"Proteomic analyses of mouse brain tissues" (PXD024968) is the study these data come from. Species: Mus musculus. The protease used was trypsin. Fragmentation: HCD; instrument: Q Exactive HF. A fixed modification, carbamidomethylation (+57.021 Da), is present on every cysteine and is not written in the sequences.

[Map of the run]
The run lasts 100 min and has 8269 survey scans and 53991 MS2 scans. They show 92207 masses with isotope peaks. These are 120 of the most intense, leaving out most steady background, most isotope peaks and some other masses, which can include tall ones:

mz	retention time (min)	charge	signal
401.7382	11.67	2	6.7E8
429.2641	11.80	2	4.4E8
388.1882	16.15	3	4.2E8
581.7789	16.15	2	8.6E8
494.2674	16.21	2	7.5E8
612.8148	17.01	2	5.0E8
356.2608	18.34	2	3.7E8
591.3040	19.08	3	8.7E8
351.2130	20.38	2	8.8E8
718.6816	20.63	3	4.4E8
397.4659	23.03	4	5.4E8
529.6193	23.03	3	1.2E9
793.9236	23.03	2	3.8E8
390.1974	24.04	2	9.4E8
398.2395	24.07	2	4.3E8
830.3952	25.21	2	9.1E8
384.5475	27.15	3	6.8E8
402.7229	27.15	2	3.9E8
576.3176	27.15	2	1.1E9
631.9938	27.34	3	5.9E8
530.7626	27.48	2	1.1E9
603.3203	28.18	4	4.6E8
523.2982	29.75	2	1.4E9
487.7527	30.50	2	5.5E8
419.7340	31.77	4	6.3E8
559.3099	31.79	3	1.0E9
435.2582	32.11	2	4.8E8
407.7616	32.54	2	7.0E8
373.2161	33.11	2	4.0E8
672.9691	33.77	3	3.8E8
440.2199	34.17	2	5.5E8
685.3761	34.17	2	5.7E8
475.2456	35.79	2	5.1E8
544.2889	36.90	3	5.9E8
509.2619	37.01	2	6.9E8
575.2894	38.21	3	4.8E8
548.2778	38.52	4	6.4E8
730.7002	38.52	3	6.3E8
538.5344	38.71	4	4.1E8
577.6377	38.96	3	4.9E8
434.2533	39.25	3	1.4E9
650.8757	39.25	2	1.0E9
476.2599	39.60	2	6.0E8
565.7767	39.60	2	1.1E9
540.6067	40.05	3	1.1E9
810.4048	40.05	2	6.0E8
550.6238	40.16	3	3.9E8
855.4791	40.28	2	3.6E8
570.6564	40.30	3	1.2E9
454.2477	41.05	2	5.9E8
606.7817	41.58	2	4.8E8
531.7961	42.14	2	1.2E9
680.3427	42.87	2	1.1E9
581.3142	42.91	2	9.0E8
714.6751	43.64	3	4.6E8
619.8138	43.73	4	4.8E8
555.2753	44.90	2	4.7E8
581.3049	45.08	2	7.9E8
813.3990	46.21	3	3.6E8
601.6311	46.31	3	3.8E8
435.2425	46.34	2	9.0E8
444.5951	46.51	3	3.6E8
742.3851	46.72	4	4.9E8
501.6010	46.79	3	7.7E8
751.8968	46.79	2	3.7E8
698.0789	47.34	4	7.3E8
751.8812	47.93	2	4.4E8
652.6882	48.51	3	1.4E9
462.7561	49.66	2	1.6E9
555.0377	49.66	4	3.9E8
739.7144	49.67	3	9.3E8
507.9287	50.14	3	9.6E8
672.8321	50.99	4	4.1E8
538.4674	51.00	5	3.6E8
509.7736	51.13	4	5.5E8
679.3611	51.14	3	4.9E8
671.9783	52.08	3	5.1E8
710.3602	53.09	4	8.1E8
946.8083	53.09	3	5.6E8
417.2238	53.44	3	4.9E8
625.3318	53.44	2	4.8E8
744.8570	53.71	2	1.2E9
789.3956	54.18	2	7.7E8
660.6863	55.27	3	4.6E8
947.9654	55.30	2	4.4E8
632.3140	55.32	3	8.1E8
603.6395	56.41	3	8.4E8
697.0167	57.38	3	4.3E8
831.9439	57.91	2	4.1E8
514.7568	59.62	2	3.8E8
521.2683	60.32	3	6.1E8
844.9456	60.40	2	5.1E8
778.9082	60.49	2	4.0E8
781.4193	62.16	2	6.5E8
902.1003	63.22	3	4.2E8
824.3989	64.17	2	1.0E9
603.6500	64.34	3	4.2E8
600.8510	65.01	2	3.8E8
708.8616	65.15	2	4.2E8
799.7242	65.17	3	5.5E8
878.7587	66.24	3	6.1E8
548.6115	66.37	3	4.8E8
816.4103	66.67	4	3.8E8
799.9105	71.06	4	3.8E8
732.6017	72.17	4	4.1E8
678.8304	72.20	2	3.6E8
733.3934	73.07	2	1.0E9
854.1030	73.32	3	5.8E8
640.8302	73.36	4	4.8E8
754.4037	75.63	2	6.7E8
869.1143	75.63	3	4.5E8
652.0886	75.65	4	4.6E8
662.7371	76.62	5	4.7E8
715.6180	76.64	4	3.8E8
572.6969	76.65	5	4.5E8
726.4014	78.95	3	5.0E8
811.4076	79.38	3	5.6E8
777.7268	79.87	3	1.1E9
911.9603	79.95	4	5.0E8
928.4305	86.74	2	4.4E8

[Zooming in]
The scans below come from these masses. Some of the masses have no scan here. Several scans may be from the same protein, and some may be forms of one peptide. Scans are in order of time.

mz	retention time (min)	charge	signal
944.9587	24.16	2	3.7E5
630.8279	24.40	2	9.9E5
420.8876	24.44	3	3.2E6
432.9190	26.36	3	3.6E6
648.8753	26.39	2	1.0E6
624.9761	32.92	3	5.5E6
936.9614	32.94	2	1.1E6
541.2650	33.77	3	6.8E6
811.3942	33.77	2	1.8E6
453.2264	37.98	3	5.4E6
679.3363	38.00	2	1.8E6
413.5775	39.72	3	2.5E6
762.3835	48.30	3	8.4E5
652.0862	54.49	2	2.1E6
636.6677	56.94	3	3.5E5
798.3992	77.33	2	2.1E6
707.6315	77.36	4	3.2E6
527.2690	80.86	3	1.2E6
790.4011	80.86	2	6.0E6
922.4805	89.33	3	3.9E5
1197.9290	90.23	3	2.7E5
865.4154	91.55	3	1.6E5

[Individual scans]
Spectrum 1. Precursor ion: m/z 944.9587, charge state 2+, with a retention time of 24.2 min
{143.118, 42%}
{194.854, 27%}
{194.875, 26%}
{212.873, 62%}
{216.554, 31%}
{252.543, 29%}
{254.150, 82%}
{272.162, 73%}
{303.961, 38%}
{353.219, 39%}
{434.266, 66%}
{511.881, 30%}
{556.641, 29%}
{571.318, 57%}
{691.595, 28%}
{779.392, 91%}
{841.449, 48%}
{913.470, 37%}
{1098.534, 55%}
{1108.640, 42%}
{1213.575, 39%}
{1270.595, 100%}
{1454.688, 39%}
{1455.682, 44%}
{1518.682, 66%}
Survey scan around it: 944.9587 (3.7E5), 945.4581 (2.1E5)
Marked peaks:
434.266  y4+
571.318  y5+
841.449  y8+
1098.534  y10+
1213.575  y11+
1270.595  y12+
1518.682  y14+
272.162  b3+
1454.688  y14-CH4SO+
254.150  b3-H2O+
353.219  b4-H2O+
143.118  a2+
1455.682  y14-CH4SO+ isotope
ID: AVTVTM(ox)GDEQGNVHSSLK
Match confidence: 90%
Source protein: Ryanodine receptor 1 (Ryr1, E9PZQ0)

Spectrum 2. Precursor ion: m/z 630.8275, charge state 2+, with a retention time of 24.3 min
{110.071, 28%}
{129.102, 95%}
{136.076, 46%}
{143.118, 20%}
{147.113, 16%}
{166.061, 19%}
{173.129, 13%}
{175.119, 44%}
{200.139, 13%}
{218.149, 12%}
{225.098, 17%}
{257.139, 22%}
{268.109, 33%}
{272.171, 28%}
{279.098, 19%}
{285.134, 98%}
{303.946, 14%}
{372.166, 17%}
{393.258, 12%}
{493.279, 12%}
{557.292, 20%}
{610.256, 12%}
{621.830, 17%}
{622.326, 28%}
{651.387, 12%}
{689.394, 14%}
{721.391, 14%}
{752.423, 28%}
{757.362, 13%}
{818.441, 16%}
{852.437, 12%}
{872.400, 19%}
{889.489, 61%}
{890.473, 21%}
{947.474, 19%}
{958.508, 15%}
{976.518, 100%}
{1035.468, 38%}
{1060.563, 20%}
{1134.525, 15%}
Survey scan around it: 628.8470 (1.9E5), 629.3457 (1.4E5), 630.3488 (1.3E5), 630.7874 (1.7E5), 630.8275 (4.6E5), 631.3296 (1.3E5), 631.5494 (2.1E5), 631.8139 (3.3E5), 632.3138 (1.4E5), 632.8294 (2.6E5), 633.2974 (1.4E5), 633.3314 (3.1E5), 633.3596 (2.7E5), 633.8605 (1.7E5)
Marked peaks:
175.119  y1+
651.387  y5+
752.423  y6+
889.489  y7+
976.518  y8+
557.292  y9++
285.134  b2+
372.166  b3+
958.508  y8-H2O+
257.139  a2+
225.098  int HS
110.071  Imm-H
136.076  Imm-Y
ID: FHSHTLSLYR
Match confidence: 99%
Source protein: Ryanodine receptor 1 (Ryr1, E9PZQ0)
Probable second peptide in the scan: AKLEETITQAR, charge 2, m/z 630.35; its peaks: b2+ 200.139, y6+ 689.394, y7+ 818.441, y8+ 947.474, y9+ 1060.563

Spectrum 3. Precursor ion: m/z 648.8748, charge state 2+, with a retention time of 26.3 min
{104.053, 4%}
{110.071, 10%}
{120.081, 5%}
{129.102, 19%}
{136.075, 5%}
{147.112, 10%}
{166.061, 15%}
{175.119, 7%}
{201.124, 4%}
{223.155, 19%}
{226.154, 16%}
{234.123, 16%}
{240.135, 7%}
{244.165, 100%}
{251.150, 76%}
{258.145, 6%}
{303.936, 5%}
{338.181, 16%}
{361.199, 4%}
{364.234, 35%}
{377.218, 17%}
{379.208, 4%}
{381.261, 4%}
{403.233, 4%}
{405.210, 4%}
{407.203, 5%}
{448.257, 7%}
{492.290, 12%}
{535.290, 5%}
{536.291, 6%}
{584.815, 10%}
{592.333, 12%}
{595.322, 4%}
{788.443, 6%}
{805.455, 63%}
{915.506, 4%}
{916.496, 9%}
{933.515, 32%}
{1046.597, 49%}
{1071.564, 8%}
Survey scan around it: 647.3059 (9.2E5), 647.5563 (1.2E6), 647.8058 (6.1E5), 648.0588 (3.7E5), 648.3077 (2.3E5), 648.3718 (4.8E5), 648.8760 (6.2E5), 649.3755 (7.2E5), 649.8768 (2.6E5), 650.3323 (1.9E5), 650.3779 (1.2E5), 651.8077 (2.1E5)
Marked peaks:
175.119  y1+
338.181  y2+
595.322  y4+
805.455  y6+
403.233  y6++
933.515  y7+
1046.597  y8+
592.333  y9++
251.150  b2+
364.234  b3+
492.290  b4+
915.506  y7-H2O+
916.496  y7-NH3+
223.155  a2+
240.135  int KE-H2O
258.145  int KE
379.208  int HLQ
110.071  Imm-H
136.075  Imm-Y
ID: LHLQPIKEYR
Match confidence: 99%
Source protein: Ryanodine receptor 1 (Ryr1, E9PZQ0)

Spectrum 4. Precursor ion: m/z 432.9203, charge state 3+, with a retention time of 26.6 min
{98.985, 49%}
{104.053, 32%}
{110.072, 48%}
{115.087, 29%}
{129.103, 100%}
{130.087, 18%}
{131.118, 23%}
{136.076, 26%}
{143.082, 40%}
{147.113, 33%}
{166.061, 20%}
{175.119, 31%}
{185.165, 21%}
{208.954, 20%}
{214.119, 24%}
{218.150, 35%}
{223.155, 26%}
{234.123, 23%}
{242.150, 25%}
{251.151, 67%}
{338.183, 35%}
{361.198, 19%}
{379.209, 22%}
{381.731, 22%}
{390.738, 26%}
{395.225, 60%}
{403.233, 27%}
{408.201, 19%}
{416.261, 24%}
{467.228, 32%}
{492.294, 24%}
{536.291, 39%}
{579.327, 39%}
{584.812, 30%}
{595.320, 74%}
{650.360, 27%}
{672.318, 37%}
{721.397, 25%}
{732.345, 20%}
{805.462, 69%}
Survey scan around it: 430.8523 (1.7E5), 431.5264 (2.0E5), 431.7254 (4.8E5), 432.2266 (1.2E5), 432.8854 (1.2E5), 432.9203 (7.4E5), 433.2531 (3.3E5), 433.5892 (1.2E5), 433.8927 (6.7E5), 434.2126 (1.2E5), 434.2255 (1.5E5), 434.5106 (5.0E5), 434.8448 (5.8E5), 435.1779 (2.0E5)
The same neutral mass as scan 3, at another charge and at about the same time. The peaks in common include scan 3's b2+, b4+, y1+, y2+, y4+, y6+ and y6++.
Marked peaks:
175.119  y1+
338.183  y2+
467.228  y3+
595.320  y4+
805.462  y6+
403.233  y6++
395.225  y9+++
251.151  b2+
492.294  b4+
223.155  a2+
379.209  int HLQ
110.072  Imm-H
136.076  Imm-Y
ID: LHLQPIKEYR
Match confidence: 98%
Source protein: Ryanodine receptor 1 (Ryr1, E9PZQ0)

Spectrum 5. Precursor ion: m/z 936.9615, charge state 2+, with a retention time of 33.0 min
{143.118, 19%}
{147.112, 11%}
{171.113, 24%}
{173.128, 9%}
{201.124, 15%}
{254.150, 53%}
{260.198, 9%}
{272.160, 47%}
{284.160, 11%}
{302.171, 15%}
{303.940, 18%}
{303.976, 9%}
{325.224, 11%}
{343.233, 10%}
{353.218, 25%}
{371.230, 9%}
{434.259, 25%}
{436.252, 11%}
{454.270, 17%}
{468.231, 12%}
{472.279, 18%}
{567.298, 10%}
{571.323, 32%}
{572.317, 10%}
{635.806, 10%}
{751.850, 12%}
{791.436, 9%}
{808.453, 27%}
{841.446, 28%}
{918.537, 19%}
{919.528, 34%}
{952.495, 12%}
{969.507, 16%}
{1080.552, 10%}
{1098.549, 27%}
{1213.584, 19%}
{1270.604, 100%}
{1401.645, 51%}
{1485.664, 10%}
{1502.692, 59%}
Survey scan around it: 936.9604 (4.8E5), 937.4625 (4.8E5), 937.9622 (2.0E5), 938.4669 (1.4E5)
Compared with scan 1, this peptide measures about 15.99 Da lighter. Shared peaks include that scan's b3+, y4+, y5+, y8+, y10+, y11+ and y12+. Moved by the same mass: scan 1's y14+ to 1502.692.
Marked peaks:
147.112  y1+
260.198  y2+
434.259  y4+
571.323  y5+
841.446  y8+
969.507  y9+
1098.549  y10+
1213.584  y11+
1270.604  y12+
635.806  y12++
1401.645  y13+
1502.692  y14+
751.850  y14++
171.113  b2+
272.160  b3+
371.230  b4+
472.279  b5+
952.495  y9-NH3+
1080.552  y10-H2O+
1485.664  y14-NH3+
254.150  b3-H2O+
353.218  b4-H2O+
454.270  b5-H2O+
143.118  a2+
343.233  a4+
173.128  int VT-CO
201.124  int VT
284.160  int TVT-H2O
302.171  int TVT
ID: AVTVTMGDEQGNVHSSLK
Match confidence: 99%
Source protein: Ryanodine receptor 1 (Ryr1, E9PZQ0)

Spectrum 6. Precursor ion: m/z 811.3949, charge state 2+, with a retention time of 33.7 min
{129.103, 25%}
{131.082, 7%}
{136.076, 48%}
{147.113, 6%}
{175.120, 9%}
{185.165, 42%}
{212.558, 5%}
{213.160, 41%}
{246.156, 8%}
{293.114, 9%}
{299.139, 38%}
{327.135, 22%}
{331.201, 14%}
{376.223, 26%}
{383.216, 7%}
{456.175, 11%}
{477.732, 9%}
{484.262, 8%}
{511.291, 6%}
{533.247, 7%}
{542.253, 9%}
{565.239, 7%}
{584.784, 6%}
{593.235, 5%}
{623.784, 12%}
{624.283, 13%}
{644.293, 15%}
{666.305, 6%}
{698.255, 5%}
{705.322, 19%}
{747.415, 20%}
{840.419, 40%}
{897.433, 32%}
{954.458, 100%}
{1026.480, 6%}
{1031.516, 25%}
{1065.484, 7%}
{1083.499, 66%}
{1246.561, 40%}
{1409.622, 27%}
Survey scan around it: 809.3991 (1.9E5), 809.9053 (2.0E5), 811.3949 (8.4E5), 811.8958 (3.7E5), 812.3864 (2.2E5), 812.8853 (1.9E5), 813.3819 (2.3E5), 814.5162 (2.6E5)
Marked peaks:
175.120  y1+
246.156  y2+
383.216  y3+
484.262  y4+
644.293  y5+
840.419  y7+
897.433  y8+
954.458  y9+
477.732  y9++
1083.499  y10+
542.253  y10++
1246.561  y11+
623.784  y11++
1409.622  y12+
705.322  y12++
213.160  b2+
376.223  b3+
1065.484  y10-H2O+
533.247  y10-H2O++
185.165  a2+
293.114  int YE
299.139  int YY-CO
327.135  int YY
456.175  int YYE
666.305  int PVCTHA
136.076  Imm-Y
624.283  y11++ isotope
ID: LVYYEGGPVCTHAR
Match confidence: 99%
Source protein: Ryanodine receptor 1 (Ryr1, E9PZQ0)

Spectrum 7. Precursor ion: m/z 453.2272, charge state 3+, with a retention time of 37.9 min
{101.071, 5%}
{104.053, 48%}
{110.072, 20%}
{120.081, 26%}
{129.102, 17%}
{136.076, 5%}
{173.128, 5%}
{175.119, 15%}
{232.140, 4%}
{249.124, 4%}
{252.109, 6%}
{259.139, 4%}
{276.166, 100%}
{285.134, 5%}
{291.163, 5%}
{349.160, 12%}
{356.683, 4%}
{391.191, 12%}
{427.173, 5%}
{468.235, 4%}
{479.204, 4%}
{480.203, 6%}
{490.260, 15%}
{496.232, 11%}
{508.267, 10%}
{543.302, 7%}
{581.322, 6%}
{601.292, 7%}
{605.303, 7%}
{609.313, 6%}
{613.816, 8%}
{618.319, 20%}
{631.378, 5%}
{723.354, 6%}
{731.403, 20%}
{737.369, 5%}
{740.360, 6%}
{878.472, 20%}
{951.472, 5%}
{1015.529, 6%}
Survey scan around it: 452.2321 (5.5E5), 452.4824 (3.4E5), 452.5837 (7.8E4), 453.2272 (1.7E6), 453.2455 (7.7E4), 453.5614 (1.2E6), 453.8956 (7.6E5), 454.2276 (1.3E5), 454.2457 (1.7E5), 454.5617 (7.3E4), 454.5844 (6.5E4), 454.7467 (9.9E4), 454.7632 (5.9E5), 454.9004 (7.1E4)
Marked peaks:
175.119  y1+
276.166  y2+
391.191  y3+
490.260  y4+
618.319  y5+
731.403  y6+
878.472  y7+
1015.529  y8+
508.267  y8++
613.816  y10++
480.203  b4+
740.360  b6+
259.139  y2-NH3+
601.292  y5-NH3+
605.303  y10-NH3++
252.109  int NH
285.134  int HF
349.160  int PNH
496.232  int PNHF
609.313  int PNHFL
737.369  int PNHFLQ
101.071  Imm-Q
104.053  Imm-M
110.072  Imm-H
120.081  Imm-F
ID: MPNHFLQVDTR
Match confidence: 99%
Source protein: Ryanodine receptor 1 (Ryr1, E9PZQ0)

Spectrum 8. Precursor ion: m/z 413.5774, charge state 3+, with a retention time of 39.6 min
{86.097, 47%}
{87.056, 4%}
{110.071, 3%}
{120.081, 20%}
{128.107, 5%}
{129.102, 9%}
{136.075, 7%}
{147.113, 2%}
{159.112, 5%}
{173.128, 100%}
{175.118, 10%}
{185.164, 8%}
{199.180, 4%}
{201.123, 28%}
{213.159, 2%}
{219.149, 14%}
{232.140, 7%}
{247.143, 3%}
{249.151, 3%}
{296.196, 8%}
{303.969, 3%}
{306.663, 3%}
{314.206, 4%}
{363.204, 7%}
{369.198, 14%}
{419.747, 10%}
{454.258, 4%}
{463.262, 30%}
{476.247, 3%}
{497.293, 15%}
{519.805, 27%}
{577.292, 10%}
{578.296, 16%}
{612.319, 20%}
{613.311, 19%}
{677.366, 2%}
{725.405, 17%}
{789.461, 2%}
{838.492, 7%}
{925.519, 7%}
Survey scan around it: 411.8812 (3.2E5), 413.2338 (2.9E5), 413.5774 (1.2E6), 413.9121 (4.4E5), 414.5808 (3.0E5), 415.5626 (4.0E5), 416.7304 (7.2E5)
Marked peaks:
175.118  y1+
232.140  y2+
369.198  y3+
497.293  y4+
249.151  y4++
612.319  y5+
306.663  y5++
725.405  y6+
363.204  y6++
838.492  y7+
419.747  y7++
925.519  y8+
463.262  y8++
519.805  y9++
201.123  b2+
314.206  b3+
454.258  y8-H2O++
296.196  b3-H2O+
173.128  a2+
86.097  Imm-L/I
110.071  Imm-H
ID: SIISLLDKHGR
Match confidence: 99%
Source protein: Ryanodine receptor 1 (Ryr1, E9PZQ0) (or a close relative)

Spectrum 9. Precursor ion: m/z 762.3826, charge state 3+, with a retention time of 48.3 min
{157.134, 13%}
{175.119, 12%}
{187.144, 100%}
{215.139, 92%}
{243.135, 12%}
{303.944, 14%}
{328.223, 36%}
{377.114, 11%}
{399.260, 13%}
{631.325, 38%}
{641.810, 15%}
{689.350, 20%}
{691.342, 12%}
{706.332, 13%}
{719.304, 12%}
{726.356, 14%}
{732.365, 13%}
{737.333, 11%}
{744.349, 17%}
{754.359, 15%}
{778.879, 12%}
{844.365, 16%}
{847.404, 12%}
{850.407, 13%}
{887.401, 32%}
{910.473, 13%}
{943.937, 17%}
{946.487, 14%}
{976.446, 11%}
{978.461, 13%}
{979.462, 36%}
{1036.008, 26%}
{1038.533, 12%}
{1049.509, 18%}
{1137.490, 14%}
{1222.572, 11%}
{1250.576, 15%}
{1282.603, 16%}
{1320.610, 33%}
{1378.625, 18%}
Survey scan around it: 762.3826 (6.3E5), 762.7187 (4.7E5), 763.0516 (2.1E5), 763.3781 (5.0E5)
Marked peaks:
689.350  y6+
946.487  y8+
1320.610  y12+
778.879  y14++
887.401  y16++
943.937  y17++
979.462  y18++
1036.008  y19++
215.139  b2+
328.223  b3+
399.260  b4+
187.144  a2+
ID: TLLALGCHVGMADEKAEDNLK
Match confidence: 90%
Source protein: Ryanodine receptor 1 (Ryr1, E9PZQ0)

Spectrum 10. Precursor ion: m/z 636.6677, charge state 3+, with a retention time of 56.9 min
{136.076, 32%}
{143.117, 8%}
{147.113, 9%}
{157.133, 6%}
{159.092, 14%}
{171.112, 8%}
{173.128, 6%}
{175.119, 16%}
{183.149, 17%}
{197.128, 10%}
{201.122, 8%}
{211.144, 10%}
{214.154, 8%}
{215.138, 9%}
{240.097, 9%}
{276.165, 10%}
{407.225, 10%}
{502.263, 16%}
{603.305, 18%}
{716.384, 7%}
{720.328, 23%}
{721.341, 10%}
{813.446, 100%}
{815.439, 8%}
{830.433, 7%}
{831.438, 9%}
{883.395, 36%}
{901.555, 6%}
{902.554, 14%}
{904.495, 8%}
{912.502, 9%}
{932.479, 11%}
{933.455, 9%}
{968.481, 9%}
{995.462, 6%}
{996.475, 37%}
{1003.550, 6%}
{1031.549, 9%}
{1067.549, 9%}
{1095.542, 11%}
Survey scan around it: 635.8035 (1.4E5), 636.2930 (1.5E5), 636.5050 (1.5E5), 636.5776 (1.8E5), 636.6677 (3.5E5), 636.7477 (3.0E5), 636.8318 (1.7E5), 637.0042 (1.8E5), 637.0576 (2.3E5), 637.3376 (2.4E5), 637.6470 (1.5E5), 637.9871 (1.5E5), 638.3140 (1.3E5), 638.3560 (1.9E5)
Marked peaks:
175.119  y1+
276.165  y2+
502.263  y4+
603.305  y5+
716.384  y6+
813.446  y7+
407.225  y7++
912.502  y8+
720.328  b6+
883.395  b7+
996.475  b8+
1095.542  b9+
932.479  b8-CH4SO+
1031.549  b9-CH4SO+
968.481  a8+
1067.549  a9+
173.128  int LS-CO
183.149  int PL-CO
197.128  int VP
201.122  int LS
211.144  int PL
215.138  int LT
136.076  Imm-Y
ID: RSM(ox)LSEYIVPLTPETR
Match confidence: 99%
Source protein: Ryanodine receptor 1 (Ryr1, E9PZQ0)

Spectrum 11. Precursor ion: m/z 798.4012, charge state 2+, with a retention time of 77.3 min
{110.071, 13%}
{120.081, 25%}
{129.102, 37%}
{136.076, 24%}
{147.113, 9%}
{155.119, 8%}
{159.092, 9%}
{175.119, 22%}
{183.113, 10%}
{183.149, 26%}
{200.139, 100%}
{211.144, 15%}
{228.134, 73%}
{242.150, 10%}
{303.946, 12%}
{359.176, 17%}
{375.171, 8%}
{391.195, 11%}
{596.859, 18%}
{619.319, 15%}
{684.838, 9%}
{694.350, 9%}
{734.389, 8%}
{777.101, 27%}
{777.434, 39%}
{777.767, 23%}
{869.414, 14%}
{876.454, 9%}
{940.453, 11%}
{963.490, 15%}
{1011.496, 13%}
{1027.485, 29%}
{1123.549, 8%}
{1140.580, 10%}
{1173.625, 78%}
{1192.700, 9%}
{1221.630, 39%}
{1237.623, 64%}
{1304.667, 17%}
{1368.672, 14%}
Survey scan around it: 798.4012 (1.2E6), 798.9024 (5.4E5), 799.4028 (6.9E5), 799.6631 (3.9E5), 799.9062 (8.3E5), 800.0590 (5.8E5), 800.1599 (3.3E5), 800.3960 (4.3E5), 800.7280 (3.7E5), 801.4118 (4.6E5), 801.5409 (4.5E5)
Marked peaks:
175.119  y1+
391.195  y3+
869.414  y7+
940.453  y8+
1027.485  y9+
1140.580  y10+
1237.623  y11+
619.319  y11++
1368.672  y12+
684.838  y12++
228.134  b2+
359.176  b3+
734.389  y6-CH4SO+
876.454  y8-CH4SO+
963.490  y9-CH4SO+
1123.549  y10-NH3+
1173.625  y11-CH4SO+
1304.667  y12-CH4SO+
200.139  a2+
183.149  int PL-CO
211.144  int PL
120.081  Imm-F
ID: NIMPLSAAM(ox)FLSER
Match confidence: 99%
Source protein: Ryanodine receptor 1 (Ryr1, E9PZQ0)

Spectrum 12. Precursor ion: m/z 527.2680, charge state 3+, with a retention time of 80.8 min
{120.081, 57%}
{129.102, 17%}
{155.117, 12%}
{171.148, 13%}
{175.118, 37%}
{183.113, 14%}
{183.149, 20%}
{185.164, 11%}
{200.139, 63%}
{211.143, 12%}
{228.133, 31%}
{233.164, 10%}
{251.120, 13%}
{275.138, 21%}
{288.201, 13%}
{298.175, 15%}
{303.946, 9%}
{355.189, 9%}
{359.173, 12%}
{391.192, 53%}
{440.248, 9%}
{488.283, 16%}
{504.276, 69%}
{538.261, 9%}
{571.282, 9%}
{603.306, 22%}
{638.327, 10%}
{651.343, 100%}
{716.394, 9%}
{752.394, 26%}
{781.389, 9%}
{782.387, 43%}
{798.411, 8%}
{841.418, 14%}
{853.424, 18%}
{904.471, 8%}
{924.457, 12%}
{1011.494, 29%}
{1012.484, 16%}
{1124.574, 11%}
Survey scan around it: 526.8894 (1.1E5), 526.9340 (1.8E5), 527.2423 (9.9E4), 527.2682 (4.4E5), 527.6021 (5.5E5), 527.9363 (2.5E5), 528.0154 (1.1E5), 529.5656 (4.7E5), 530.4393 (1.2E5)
Compared with scan 11, this peptide measures about 16.01 Da lighter. Recurring here: that scan's b2+, b3+, y1+ and y3+. Shifted by that mass: that scan's y7+ to 853.424, y8+ to 924.457, y9+ to 1011.494, y10+ to 1124.574.
Marked peaks:
175.118  y1+
391.192  y3+
504.276  y4+
651.343  y5+
782.387  y6+
853.424  y7+
924.457  y8+
1011.494  y9+
1124.574  y10+
228.133  b2+
359.173  b3+
798.411  b8+
638.327  b6-H2O+
781.389  b8-NH3+
200.139  a2+
183.149  int PL-CO
211.143  int PL
298.175  int PLS
440.248  int PLSAA
120.081  Imm-F
ID: NIMPLSAAMFLSER
Match confidence: 90%
Source protein: Ryanodine receptor 1 (Ryr1, E9PZQ0)

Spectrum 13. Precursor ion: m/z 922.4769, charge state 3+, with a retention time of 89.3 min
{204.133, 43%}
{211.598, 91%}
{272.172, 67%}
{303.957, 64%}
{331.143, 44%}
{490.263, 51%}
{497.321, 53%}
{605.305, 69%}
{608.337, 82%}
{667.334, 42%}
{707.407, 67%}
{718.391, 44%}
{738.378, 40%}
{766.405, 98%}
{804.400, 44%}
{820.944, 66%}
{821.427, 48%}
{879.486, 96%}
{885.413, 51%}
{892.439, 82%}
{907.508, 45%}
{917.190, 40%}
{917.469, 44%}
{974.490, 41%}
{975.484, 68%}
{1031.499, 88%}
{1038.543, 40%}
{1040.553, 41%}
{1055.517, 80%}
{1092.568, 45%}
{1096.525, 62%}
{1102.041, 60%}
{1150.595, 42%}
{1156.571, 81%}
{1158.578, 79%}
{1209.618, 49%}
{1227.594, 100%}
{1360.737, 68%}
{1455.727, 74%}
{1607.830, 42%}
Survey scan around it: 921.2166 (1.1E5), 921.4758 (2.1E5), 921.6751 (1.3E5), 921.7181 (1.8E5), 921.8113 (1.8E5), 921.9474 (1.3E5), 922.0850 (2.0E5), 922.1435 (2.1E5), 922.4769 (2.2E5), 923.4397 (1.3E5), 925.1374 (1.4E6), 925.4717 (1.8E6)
Marked peaks:
204.133  y2+
490.263  y5+
738.378  y7+
885.413  y8+
1055.517  y10+
1156.571  y11+
1227.594  y12+
1455.727  y14+
667.334  b6+
766.405  b7+
879.486  b8+
1096.525  b10+
1209.618  b11+
1607.830  b15+
1092.568  y11-CH4SO+
605.305  y12-H2O++
331.143  int IGC
ID: ISHTDLVIGCLVDLATGLM(ox)TFTANGK at M+2
Match confidence: 99%
Source protein: Ryanodine receptor 1 (Ryr1, E9PZQ0)

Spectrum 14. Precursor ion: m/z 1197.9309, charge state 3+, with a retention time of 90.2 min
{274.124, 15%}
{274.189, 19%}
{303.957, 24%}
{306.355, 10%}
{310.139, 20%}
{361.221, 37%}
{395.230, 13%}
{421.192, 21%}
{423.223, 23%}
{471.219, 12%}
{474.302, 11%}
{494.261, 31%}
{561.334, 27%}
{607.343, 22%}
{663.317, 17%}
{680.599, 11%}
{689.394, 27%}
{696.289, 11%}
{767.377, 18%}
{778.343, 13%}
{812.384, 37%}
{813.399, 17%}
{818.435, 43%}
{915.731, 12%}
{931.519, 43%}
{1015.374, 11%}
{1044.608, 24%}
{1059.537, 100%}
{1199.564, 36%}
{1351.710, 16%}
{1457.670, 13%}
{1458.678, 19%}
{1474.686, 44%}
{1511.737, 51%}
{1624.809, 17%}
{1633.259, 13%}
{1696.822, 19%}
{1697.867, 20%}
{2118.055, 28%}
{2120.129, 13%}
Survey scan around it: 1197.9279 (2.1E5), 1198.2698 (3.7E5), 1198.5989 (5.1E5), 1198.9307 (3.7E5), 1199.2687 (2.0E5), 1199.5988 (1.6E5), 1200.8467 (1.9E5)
Marked peaks:
274.189  y2+
361.221  y3+
474.302  y4+
561.334  y5+
689.394  y6+
818.435  y7+
931.519  y8+
1044.608  y9+
1351.710  y11+
1511.737  y12+
1624.809  y13+
2118.055  y18+
1059.537  y18++
274.124  b2+
421.192  b3+
663.317  b5+
1474.686  b13+
1457.670  b13-NH3+
310.139  int PPD
423.223  int PPDL
471.219  int PTSNA
494.261  int PPDLA
607.343  int PPDLAI
1458.678  b13-NH3+ isotope
ID: LCFLEPTSNAQNVPPDLAICCFILEQSLSVR
Match confidence: 99%
Source protein: Ryanodine receptor 1 (Ryr1, E9PZQ0)

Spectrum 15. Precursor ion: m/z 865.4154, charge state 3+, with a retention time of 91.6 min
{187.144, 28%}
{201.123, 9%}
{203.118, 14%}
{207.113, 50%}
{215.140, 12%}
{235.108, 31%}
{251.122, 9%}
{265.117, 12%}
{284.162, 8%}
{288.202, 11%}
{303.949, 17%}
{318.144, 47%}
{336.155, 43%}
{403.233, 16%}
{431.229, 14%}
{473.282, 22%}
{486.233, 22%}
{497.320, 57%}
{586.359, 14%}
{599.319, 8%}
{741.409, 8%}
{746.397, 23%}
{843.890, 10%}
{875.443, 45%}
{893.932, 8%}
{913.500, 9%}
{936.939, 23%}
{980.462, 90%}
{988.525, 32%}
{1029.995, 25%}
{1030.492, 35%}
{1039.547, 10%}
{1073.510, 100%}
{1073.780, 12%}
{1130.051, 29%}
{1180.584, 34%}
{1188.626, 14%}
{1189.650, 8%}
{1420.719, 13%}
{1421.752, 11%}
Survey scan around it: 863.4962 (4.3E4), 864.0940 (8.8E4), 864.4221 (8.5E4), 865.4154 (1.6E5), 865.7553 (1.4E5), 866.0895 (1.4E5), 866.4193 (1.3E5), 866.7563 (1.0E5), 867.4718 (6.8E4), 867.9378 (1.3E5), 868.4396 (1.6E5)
Marked peaks:
288.202  y2+
473.282  y4+
586.359  y5+
746.397  y6+
875.443  y7+
988.525  y8+
1188.626  y10+
1420.719  y12+
843.890  y14++
936.939  y16++
980.462  y17++
1029.995  y18++
1073.510  y19++
1130.051  y20++
1180.584  y21++
235.108  b2+
336.155  b3+
318.144  b3-H2O+
431.229  b4-H2O+
207.113  a2+
187.144  int TI-CO
201.123  int IS
215.140  int TI
265.117  int YT
1030.492  y18++ isotope
ID: AYTISVSSVEDTMSLLECLGQIR, carrying a sodium ion in place of a proton (+21.982 Da) at an undetermined site
Match confidence: 90%
Source protein: Ryanodine receptor 1 (Ryr1, E9PZQ0)

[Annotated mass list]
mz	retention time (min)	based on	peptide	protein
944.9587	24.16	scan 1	AVTVTM(ox)GDEQGNVHSSLK	Ryr1
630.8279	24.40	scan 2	FHSHTLSLYR	Ryr1
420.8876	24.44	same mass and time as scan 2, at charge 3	FHSHTLSLYR	Ryr1
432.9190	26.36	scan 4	LHLQPIKEYR	Ryr1
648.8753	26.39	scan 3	LHLQPIKEYR	Ryr1
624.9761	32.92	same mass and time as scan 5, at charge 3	AVTVTMGDEQGNVHSSLK	Ryr1
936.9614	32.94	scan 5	AVTVTMGDEQGNVHSSLK	Ryr1
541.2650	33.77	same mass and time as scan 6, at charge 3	LVYYEGGPVCTHAR	Ryr1
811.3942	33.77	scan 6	LVYYEGGPVCTHAR	Ryr1
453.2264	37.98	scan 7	MPNHFLQVDTR	Ryr1
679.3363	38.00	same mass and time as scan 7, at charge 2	MPNHFLQVDTR	Ryr1
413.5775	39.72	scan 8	SIISLLDKHGR	Ryr1 (or a close relative)
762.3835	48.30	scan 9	TLLALGCHVGMADEKAEDNLK	Ryr1
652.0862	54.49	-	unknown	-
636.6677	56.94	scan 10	RSM(ox)LSEYIVPLTPETR	Ryr1
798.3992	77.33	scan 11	NIMPLSAAM(ox)FLSER	Ryr1
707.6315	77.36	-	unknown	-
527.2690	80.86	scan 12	NIMPLSAAMFLSER	Ryr1
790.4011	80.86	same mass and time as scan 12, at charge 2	NIMPLSAAMFLSER	Ryr1
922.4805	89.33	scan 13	ISHTDLVIGCLVDLATGLM(ox)TFTANGK at M+2	Ryr1
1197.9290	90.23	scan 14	LCFLEPTSNAQNVPPDLAICCFILEQSLSVR	Ryr1
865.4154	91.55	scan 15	AYTISVSSVEDTMSLLECLGQIR + a sodium ion in place of a proton (+21.982 Da) (site open)	Ryr1

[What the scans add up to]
- Scans 1, 2, 3, 4, 5, 6, 7, 8, 9, 10, 11, 12, 13, 14 and 15: 12 peptides of Ryanodine receptor 1 (Ryr1, E9PZQ0). These scans cover residues 47-77, 245-258, 586-596, 822-831, 932-952, 1472-1489, 1510-1535, 1572-1585, 1609-1619, 1663-1672, 1729-1744 and 2142-2164 of its 5035 residues. 1 of the peptides could also come from a close relative.